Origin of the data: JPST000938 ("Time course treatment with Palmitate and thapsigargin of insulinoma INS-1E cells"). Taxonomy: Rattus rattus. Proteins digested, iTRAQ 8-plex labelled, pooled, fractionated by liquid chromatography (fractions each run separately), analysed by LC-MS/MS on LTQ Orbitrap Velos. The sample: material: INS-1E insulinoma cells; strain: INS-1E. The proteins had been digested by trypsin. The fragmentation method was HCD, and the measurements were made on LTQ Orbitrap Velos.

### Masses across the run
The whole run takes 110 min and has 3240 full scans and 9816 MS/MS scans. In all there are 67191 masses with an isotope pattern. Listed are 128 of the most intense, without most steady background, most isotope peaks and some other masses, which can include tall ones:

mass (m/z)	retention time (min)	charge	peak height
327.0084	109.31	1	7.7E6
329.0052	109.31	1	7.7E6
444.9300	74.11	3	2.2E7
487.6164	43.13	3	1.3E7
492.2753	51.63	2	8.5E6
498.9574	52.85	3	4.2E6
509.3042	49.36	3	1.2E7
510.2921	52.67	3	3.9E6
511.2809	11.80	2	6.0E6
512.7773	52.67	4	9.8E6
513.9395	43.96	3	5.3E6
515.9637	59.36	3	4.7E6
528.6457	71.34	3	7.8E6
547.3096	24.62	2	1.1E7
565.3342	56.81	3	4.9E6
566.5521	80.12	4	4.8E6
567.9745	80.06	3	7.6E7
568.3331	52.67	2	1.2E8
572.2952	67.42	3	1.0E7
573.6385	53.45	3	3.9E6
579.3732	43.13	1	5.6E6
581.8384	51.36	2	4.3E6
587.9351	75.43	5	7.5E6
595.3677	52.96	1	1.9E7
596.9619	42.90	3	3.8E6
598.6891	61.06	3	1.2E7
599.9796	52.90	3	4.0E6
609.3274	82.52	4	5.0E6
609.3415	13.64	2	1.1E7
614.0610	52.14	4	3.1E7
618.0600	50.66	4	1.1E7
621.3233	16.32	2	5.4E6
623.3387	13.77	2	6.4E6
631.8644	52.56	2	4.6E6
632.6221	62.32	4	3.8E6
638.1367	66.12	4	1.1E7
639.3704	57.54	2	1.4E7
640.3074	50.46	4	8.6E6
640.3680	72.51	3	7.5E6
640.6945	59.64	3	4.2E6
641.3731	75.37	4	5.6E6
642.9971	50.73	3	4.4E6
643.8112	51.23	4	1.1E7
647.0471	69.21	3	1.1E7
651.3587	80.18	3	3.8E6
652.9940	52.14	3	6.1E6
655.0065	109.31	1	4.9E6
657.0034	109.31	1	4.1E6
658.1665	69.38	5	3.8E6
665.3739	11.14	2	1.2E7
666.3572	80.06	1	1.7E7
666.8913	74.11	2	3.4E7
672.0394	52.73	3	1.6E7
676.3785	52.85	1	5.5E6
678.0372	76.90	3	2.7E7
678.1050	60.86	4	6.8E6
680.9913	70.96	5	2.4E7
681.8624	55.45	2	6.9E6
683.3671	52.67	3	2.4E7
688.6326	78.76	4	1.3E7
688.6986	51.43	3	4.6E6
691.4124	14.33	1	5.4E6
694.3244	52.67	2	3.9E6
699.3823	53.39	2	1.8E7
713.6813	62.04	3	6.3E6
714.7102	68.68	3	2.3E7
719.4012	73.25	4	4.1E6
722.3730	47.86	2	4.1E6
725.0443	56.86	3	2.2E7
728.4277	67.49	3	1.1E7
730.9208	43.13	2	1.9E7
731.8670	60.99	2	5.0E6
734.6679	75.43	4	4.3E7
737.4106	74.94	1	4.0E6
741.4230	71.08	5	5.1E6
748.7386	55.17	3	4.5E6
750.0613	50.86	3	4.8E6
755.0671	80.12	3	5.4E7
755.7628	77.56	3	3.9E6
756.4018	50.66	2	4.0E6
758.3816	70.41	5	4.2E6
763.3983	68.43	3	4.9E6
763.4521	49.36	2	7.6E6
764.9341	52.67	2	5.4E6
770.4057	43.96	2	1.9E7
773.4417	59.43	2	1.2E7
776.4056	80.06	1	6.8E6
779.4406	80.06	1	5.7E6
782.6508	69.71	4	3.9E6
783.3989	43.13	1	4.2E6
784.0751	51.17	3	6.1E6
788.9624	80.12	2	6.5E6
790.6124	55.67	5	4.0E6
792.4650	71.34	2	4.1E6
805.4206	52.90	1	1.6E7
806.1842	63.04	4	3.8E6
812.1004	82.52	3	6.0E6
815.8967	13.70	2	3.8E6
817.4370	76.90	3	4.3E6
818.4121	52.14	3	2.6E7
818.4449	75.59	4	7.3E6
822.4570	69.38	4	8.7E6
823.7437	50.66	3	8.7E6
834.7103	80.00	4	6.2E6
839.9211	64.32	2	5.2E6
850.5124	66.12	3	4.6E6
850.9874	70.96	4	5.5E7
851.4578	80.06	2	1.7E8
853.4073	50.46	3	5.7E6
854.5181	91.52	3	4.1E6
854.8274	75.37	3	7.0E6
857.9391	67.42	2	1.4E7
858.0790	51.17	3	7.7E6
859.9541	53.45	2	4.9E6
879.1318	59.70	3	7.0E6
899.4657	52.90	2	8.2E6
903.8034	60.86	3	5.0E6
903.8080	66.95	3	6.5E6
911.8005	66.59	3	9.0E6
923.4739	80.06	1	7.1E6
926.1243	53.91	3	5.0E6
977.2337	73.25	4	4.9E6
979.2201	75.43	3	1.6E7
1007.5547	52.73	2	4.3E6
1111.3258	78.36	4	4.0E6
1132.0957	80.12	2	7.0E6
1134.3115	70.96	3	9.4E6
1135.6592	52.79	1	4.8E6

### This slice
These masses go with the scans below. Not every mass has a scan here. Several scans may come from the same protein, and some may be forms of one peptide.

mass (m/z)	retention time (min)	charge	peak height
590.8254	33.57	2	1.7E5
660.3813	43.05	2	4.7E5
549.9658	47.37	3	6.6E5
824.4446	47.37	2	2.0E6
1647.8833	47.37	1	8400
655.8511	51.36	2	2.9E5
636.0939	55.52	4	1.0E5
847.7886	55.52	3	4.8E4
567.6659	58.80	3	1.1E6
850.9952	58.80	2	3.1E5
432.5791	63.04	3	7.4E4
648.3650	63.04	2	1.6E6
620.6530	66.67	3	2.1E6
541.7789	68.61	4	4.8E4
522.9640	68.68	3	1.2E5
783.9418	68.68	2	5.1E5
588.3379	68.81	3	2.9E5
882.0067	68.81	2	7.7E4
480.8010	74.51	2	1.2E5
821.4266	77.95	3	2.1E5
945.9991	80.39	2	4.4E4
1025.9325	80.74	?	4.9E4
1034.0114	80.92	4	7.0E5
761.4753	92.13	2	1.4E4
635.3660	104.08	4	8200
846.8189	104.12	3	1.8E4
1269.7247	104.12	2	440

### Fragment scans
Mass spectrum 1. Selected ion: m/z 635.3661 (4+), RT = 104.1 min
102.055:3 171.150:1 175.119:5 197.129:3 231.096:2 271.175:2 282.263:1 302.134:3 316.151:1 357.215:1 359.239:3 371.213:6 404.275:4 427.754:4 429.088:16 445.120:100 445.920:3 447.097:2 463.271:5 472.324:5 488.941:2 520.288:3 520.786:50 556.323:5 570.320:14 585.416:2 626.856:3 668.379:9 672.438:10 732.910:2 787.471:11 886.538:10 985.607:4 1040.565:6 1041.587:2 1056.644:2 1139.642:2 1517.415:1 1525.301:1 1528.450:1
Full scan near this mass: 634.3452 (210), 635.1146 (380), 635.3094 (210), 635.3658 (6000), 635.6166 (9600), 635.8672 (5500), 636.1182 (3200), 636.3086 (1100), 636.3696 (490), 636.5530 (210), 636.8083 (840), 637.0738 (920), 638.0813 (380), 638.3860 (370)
First choice: [iTRAQ8plex]-VHAELADVLTEAVVDSILAIR
Estimated confidence: firm, 99%
Fragment matches: 520.786 b7^2+, 570.320 b8^2+, 787.471 y7, 672.438 y6, 886.538 y8, 668.379 b10-H2O^2+, 371.213 b4^2+, 1040.565 b7, 472.324 y4, 175.119 y1, 463.271 b6^2+, 427.754 b5^2+, 404.275 b1, 985.607 y9, 102.055 imm. E, 626.856 b9^2+, 302.134 internal TEA, 359.239 y3, 732.910 b11-H2O^2+, 1139.642 b8, 585.416 y5, 271.175 b2^2+, 231.096 internal TE, 1056.644 y10, 316.151 internal DSI

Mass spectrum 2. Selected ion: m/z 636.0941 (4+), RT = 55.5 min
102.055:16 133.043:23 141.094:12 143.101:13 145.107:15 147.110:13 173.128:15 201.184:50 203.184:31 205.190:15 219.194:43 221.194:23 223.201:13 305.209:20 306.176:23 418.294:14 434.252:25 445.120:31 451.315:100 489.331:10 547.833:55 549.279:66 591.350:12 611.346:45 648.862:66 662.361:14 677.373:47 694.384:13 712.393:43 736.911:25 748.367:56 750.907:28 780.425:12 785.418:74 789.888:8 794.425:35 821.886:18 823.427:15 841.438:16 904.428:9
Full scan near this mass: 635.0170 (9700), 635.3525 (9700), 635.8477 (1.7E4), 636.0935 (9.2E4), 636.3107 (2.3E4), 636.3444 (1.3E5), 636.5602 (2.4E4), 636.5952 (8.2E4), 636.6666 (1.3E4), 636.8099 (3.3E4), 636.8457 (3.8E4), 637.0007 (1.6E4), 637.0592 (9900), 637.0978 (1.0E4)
First choice: [iTRAQ8plex]-EDIK[iTRAQ8plex]SDGFSIETC[Carbamidomethyl]K[iTRAQ8plex]
Estimated confidence: firm, 99%
Fragment matches: 451.315 y1, 785.418 b9-H2O^2+, 648.862 b6^2+, 549.279 b2, 547.833 b4^2+, 677.373 b7^2+, 611.346 y2, 712.393 y3, 794.425 b9^2+, 750.907 b8^2+, 434.252 b1, 306.176 y2^2+, 133.043 imm. C(cam), 305.209 whole tag, 102.055 imm. E, 841.438 y4, 823.427 y4-H2O, 662.361 b3, 694.384 y3-H2O, 591.350 b5^2+

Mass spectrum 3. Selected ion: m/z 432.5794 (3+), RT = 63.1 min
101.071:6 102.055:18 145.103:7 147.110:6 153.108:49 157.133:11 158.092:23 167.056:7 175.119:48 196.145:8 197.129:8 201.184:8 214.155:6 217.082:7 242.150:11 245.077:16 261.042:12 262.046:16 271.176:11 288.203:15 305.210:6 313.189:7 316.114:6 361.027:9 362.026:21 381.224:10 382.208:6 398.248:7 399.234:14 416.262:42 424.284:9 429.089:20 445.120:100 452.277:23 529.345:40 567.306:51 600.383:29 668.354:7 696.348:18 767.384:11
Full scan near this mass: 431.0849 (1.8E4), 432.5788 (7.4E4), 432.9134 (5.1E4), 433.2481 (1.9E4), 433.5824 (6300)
First choice: [iTRAQ8plex]-FDEAIQLR
Estimated confidence: firm, 99%
Fragment matches: 567.306 b2, 175.119 y1, 416.262 y3, 529.345 y4, 600.383 y5, 452.277 b1, 158.092 y1-NH3, 102.055 imm. E, 696.348 b3, 245.077 internal DE, 288.203 y2, 399.234 y3-NH3, 271.176 y2-NH3, 767.384 b4, 242.150 internal IQ, 424.284 a1, 313.189 internal AIQ, 217.082 internal DE-CO, 398.248 y3-H2O, 668.354 a3, 101.071 imm. Q, 305.210 whole tag, 316.114 internal DEA, 214.155 internal IQ-CO

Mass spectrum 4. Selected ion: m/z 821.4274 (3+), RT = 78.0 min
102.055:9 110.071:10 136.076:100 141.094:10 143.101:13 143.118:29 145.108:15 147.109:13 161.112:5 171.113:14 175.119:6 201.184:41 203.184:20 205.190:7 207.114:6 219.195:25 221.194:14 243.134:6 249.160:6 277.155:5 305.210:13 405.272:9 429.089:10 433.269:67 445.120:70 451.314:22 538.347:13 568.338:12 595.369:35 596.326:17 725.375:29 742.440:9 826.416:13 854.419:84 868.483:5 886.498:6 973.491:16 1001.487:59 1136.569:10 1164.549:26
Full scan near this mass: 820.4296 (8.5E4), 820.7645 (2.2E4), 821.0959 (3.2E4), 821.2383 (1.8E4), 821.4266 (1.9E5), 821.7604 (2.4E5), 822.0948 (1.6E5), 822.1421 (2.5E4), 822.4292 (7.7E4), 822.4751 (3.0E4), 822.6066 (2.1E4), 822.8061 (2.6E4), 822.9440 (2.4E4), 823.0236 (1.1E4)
First choice: [iTRAQ8plex]-QYEEFYIGLEGSFGSK[iTRAQ8plex]
Estimated confidence: firm, 99%
Fragment matches: 136.076 imm. Y, 854.419 b4, 433.269 b1, 1001.487 b5, 595.369 y3, 143.118 internal IG-CO, 725.375 b3, 1164.549 b6, 451.314 y1, 596.326 b2, 973.491 a5, 171.113 internal IG, 538.347 y2, 305.210 whole tag, 826.416 a4, 568.338 a2, 102.055 imm. E, 742.440 y4, 405.272 a1, 243.134 internal LE, 249.160 internal YI-CO, 886.498 y6, 868.483 y6-H2O, 277.155 internal YI

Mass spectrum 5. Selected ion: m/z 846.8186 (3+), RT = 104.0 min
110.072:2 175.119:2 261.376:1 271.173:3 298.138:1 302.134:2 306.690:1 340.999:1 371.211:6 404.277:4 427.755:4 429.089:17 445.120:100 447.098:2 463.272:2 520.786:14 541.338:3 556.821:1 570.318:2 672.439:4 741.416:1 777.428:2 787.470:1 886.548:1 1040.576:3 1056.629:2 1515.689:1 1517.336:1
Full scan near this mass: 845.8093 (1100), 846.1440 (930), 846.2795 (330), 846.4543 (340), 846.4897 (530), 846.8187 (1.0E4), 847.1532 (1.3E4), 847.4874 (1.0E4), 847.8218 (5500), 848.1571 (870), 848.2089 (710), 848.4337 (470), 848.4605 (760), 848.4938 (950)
The same neutral mass as scan 1, in a different charge state and at about the same time. Shared peaks include that scan's b6^2+, b7, b7^2+, b8^2+, y1, y6, y7 and y10.
First choice: [iTRAQ8plex]-VHAELADVLTEAVVDSILAIR
Estimated confidence: firm, 99%
Fragment matches: 520.786 b7^2+, 371.211 b4^2+, 404.277 b1, 672.439 y6, 427.755 b5^2+, 271.173 b2^2+, 1040.576 b7, 541.338 b2, 463.272 b6^2+, 1056.629 y10, 302.134 internal TEA, 175.119 y1, 570.318 b8^2+, 777.428 b12^2+, 110.072 imm. H, 741.416 b4, 306.690 b3^2+, 787.470 y7

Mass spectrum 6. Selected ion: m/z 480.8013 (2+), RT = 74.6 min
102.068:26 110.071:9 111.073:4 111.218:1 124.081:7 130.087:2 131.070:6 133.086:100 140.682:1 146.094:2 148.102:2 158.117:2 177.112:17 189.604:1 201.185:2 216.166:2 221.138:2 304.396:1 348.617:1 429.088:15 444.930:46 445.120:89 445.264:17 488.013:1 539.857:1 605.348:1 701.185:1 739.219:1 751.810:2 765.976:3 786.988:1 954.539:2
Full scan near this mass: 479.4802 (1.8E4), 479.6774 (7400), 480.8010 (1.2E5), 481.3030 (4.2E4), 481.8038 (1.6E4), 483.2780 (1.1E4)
First choice: unidentified

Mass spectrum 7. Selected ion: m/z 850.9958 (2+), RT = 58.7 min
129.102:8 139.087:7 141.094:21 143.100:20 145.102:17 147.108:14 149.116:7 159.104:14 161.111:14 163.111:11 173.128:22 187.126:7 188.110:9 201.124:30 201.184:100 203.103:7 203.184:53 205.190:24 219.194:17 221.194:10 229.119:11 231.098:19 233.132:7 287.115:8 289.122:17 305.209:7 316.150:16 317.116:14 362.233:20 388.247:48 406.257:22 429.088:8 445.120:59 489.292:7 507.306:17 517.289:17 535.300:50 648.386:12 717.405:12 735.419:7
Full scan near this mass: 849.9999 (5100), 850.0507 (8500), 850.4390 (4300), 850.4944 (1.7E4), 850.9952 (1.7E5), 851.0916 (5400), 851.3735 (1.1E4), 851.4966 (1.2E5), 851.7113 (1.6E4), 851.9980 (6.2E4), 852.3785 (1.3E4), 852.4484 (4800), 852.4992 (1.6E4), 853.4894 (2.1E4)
First choice: [iTRAQ8plex]-TELSIDISSK[iTRAQ8plex]
Estimated confidence: good, 90%
Fragment matches: 535.300 b2, 406.257 b1, 507.306 a2, 517.289 b2-H2O, 717.405 b4-H2O, 648.386 b3, 305.209 whole tag, 735.419 b4

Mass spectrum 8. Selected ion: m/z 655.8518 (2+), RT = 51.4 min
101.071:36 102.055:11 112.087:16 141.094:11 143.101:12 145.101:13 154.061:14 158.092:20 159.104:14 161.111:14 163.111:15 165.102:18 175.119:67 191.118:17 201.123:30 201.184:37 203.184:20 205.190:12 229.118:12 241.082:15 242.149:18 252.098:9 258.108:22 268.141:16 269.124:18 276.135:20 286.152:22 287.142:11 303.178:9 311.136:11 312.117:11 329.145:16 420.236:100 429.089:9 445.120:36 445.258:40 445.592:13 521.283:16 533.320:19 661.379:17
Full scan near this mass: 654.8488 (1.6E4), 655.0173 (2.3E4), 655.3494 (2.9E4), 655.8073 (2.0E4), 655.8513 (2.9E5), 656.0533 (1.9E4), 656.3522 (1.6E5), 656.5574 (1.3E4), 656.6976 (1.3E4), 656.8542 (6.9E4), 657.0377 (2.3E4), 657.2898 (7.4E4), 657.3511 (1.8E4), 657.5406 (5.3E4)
First choice: [iTRAQ8plex]-DLQEAFQR
Estimated confidence: firm, 99%
Fragment matches: 420.236 b1, 175.119 y1, 101.071 imm. Q, 286.152 y2-NH3, 158.092 y1-NH3, 533.320 b2, 661.379 b3, 521.283 y4, 329.145 internal QEA, 112.087 imm. R-NH3, 311.136 internal QEA-H2O, 102.055 imm. E, 303.178 y2

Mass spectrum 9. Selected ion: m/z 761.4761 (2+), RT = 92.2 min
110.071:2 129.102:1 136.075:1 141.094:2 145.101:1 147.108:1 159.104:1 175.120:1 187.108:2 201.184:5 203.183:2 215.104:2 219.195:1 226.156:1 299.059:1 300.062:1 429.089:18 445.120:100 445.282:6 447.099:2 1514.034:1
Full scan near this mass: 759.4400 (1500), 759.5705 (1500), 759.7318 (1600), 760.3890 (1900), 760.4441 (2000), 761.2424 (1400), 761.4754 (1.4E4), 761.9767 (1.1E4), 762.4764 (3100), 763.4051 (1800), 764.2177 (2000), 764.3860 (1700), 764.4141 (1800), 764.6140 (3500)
First choice: [iTRAQ8plex]-NELLSPLK[iTRAQ8plex]
Estimated confidence: tentative, 60%
Fragment matches: no ion series assigned

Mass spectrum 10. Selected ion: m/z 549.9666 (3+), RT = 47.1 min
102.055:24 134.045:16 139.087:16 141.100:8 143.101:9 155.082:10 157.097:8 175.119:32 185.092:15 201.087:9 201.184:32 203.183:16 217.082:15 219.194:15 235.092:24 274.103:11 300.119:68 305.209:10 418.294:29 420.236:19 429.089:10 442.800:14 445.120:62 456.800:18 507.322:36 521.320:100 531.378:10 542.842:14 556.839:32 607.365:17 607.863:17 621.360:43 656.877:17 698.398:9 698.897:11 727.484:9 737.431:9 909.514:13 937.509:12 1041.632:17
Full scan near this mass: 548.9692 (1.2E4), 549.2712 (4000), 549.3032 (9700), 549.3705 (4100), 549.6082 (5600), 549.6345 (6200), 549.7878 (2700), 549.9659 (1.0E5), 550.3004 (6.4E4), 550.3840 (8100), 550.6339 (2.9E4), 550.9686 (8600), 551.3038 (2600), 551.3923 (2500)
First choice: [iTRAQ8plex]-LIRGPAEAEATTD
Estimated confidence: firm, 99%
Fragment matches: 521.320 b7^2+, 621.360 b9^2+, 556.839 b8^2+, 418.294 b1, 102.055 imm. E, 235.092 y2, 456.800 b6^2+, 1041.632 b7, 656.877 b10^2+, 134.045 y1, 217.082 y2-H2O, 698.897 b11-H2O^2+ isotope, 305.209 whole tag, 155.082 internal GP, 531.378 b2, 698.398 b11-H2O^2+, 201.087 internal AE

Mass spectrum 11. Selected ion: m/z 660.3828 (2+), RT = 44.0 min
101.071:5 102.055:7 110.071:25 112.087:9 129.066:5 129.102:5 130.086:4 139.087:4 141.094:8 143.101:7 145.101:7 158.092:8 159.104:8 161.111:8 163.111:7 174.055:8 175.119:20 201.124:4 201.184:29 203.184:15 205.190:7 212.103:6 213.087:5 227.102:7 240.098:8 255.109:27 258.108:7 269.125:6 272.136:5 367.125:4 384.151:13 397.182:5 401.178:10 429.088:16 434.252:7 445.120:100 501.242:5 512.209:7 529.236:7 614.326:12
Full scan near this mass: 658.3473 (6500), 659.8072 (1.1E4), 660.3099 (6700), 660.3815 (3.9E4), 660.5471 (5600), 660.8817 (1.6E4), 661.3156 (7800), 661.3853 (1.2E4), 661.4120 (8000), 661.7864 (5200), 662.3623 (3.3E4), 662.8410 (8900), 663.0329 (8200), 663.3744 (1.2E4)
First choice: unidentified

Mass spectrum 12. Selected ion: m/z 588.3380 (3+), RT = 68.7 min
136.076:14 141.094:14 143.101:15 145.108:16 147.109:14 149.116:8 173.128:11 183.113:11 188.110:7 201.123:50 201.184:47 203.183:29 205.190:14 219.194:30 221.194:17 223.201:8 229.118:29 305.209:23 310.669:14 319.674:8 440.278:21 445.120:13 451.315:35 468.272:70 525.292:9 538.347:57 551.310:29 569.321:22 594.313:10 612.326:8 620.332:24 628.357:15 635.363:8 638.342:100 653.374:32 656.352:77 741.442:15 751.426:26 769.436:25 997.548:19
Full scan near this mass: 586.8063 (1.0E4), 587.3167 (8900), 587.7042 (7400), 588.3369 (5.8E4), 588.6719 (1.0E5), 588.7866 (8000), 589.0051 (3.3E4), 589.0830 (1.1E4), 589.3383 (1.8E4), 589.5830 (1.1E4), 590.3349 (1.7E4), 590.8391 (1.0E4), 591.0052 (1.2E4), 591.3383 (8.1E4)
First choice: [iTRAQ8plex]-YTSILDLDSK[iTRAQ8plex]
Estimated confidence: firm, 99%
Fragment matches: 638.342 b3-H2O, 656.352 b3, 468.272 b1, 538.347 y2, 201.123 internal SI, 451.315 y1, 653.374 y3, 551.310 b2-H2O, 229.118 internal LD, 751.426 b4-H2O, 769.436 b4, 305.209 whole tag, 569.321 b2, 440.278 a1, 997.548 b6, 741.442 a4, 628.357 a3, 136.076 imm. Y, 183.113 internal SI-H2O, 173.128 internal SI-CO, 635.363 y3-H2O

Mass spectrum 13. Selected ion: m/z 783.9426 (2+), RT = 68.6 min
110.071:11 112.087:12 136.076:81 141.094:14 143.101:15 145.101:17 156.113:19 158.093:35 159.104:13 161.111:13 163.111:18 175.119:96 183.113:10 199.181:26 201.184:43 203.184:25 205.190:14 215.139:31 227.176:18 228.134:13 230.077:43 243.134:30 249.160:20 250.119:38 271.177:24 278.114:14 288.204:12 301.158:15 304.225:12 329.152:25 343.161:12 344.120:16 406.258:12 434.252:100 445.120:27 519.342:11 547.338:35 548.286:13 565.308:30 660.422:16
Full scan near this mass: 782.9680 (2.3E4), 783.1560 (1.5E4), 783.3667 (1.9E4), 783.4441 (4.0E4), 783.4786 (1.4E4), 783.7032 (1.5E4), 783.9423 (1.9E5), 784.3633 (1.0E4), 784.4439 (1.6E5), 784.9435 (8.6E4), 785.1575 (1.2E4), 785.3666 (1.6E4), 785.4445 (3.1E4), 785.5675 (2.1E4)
First choice: [iTRAQ8plex]-ELLLNDNYLR
Estimated confidence: firm, 99%
Fragment matches: 434.252 b1, 175.119 y1, 136.076 imm. Y, 230.077 internal ND, 250.119 internal NY-CO, 547.338 b2, 158.093 y1-NH3, 565.308 y4, 199.181 internal LL-CO, 271.177 y2-NH3, 227.176 internal LL, 344.120 internal NDN, 660.422 b3, 278.114 internal NY, 228.134 internal LN, 548.286 y4-NH3, 288.204 y2, 343.161 internal LND, 406.258 a1, 112.087 imm. R-NH3, 519.342 a2

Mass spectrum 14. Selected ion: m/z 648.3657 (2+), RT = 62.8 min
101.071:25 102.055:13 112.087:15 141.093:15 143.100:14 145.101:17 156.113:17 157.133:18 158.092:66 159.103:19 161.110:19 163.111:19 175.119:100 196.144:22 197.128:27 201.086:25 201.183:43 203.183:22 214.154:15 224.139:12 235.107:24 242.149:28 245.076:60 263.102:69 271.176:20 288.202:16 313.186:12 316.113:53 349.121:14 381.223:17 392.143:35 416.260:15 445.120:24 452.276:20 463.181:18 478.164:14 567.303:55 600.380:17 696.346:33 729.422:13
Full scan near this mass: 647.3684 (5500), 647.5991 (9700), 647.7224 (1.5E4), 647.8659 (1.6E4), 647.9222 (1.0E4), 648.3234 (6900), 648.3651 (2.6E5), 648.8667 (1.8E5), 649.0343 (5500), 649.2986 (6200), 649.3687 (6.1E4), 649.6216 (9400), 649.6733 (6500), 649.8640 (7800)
Same neutral mass as scan 3, in a different charge state and at about the same time. The peaks in common include that scan's b1, b2, b3, y1, y2, y3 and y5.
First choice: [iTRAQ8plex]-FDEAIQLR
Estimated confidence: firm, 99%
Fragment matches: 175.119 y1, 158.092 y1-NH3, 567.303 b2, 316.113 internal DEA, 696.346 b3, 101.071 imm. Q, 452.276 b1, 271.176 y2-NH3, 600.380 y5, 288.202 y2, 416.260 y3, 112.087 imm. R-NH3, 729.422 y6, 102.055 imm. E, 313.186 internal AIQ

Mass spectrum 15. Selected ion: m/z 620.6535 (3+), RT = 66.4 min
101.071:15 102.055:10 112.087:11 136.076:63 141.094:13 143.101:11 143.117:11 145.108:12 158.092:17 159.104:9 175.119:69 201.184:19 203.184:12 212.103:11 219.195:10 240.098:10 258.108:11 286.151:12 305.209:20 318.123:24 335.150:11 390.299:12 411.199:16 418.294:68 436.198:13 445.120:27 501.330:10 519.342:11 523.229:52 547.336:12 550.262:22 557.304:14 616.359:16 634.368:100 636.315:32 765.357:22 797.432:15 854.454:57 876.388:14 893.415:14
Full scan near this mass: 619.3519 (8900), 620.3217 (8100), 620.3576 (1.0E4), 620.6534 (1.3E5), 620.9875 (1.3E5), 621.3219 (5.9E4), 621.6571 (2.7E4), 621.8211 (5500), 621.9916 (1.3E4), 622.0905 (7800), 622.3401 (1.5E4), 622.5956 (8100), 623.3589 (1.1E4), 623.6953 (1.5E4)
First choice: [iTRAQ8plex]-LTDYGLQEISTC[Carbamidomethyl]R
Estimated confidence: firm, 99%
Fragment matches: 634.368 b3, 175.119 y1, 418.294 b1, 136.076 imm. Y, 854.454 b5, 523.229 y4, 636.315 y5, 318.123 y2-NH3, 765.357 y6, 305.209 whole tag, 158.092 y1-NH3, 616.359 b3-H2O, 101.071 imm. Q, 797.432 b4, 893.415 y7, 876.388 y7-NH3, 436.198 y3, 390.299 a1, 258.108 internal QE, 519.342 b2, 112.087 imm. R-NH3, 335.150 y2, 501.330 b2-H2O, 240.098 internal QE-H2O, 102.055 imm. E

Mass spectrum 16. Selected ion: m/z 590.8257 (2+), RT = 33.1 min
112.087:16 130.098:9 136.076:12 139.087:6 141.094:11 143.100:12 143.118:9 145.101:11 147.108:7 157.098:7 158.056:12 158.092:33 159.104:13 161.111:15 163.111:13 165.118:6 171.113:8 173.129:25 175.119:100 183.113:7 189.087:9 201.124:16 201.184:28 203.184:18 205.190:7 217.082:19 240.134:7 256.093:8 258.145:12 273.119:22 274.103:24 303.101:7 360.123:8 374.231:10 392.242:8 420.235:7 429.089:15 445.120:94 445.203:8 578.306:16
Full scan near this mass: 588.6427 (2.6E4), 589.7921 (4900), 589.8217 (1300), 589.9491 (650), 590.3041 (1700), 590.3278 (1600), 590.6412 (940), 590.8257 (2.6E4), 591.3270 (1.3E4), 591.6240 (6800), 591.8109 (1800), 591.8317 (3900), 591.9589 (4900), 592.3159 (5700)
First choice: [iTRAQ8plex]-SEGLSLDR
Estimated confidence: fair, 70%
Could also be: [iTRAQ8plex]-SEVASIDR, speculative, 20%
More than one peptide fits the precursor and some of the fragments.
Fragment matches (first sequence): 175.119 y1, 158.092 y1-NH3, 273.119 y2-NH3, 578.306 b3, 112.087 imm. R-NH3, 258.145 internal GLS, 392.242 b1, 240.134 internal GLS-H2O

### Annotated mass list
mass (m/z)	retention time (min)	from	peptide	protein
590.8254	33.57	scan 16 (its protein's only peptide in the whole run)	[iTRAQ8plex]-SEGLSLDR (uncertain)	Hdgfl2, if the peptide is right (rests on one peptide)
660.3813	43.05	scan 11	unassigned	-
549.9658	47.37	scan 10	[iTRAQ8plex]-LIRGPAEAEATTD	Twf1
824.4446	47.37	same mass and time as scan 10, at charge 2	[iTRAQ8plex]-LIRGPAEAEATTD	Twf1
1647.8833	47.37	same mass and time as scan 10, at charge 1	[iTRAQ8plex]-LIRGPAEAEATTD	Twf1
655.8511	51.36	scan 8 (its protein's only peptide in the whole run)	[iTRAQ8plex]-DLQEAFQR	Chmp7 (rests on one peptide)
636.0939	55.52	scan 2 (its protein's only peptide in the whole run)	[iTRAQ8plex]-EDIK[iTRAQ8plex]SDGFSIETC[Carbamidomethyl]K[iTRAQ8plex]	Capn2 (rests on one peptide)
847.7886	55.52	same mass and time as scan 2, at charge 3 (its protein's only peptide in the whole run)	[iTRAQ8plex]-EDIK[iTRAQ8plex]SDGFSIETC[Carbamidomethyl]K[iTRAQ8plex]	Capn2 (rests on one peptide)
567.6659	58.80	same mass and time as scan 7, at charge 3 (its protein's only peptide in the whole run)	[iTRAQ8plex]-TELSIDISSK[iTRAQ8plex]	Sept9 (rests on one peptide)
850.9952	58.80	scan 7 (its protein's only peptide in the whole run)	[iTRAQ8plex]-TELSIDISSK[iTRAQ8plex]	Sept9 (rests on one peptide)
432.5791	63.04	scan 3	[iTRAQ8plex]-FDEAIQLR	Pfkl
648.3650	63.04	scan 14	[iTRAQ8plex]-FDEAIQLR	Pfkl
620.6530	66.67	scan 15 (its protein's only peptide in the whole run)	[iTRAQ8plex]-LTDYGLQEISTC[Carbamidomethyl]R	Stambp (rests on one peptide)
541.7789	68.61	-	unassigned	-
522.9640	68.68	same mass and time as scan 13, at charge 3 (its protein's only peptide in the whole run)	[iTRAQ8plex]-ELLLNDNYLR	Cnot6l (rests on one peptide)
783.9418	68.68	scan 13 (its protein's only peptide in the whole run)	[iTRAQ8plex]-ELLLNDNYLR	Cnot6l (rests on one peptide)
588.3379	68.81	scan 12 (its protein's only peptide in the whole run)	[iTRAQ8plex]-YTSILDLDSK[iTRAQ8plex]	Smcr8 (rests on one peptide)
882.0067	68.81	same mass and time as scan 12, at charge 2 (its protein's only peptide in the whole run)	[iTRAQ8plex]-YTSILDLDSK[iTRAQ8plex]	Smcr8 (rests on one peptide)
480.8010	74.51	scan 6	unassigned	-
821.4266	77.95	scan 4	[iTRAQ8plex]-QYEEFYIGLEGSFGSK[iTRAQ8plex]	Mcm3
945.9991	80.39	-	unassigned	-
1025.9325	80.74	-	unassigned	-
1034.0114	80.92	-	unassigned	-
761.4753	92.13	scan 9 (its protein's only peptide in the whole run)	[iTRAQ8plex]-NELLSPLK[iTRAQ8plex] (uncertain)	Aff3, if the peptide is right (rests on one peptide)
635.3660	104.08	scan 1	[iTRAQ8plex]-VHAELADVLTEAVVDSILAIR	Cct6a
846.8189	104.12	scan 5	[iTRAQ8plex]-VHAELADVLTEAVVDSILAIR	Cct6a
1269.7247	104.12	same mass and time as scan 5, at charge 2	[iTRAQ8plex]-VHAELADVLTEAVVDSILAIR	Cct6a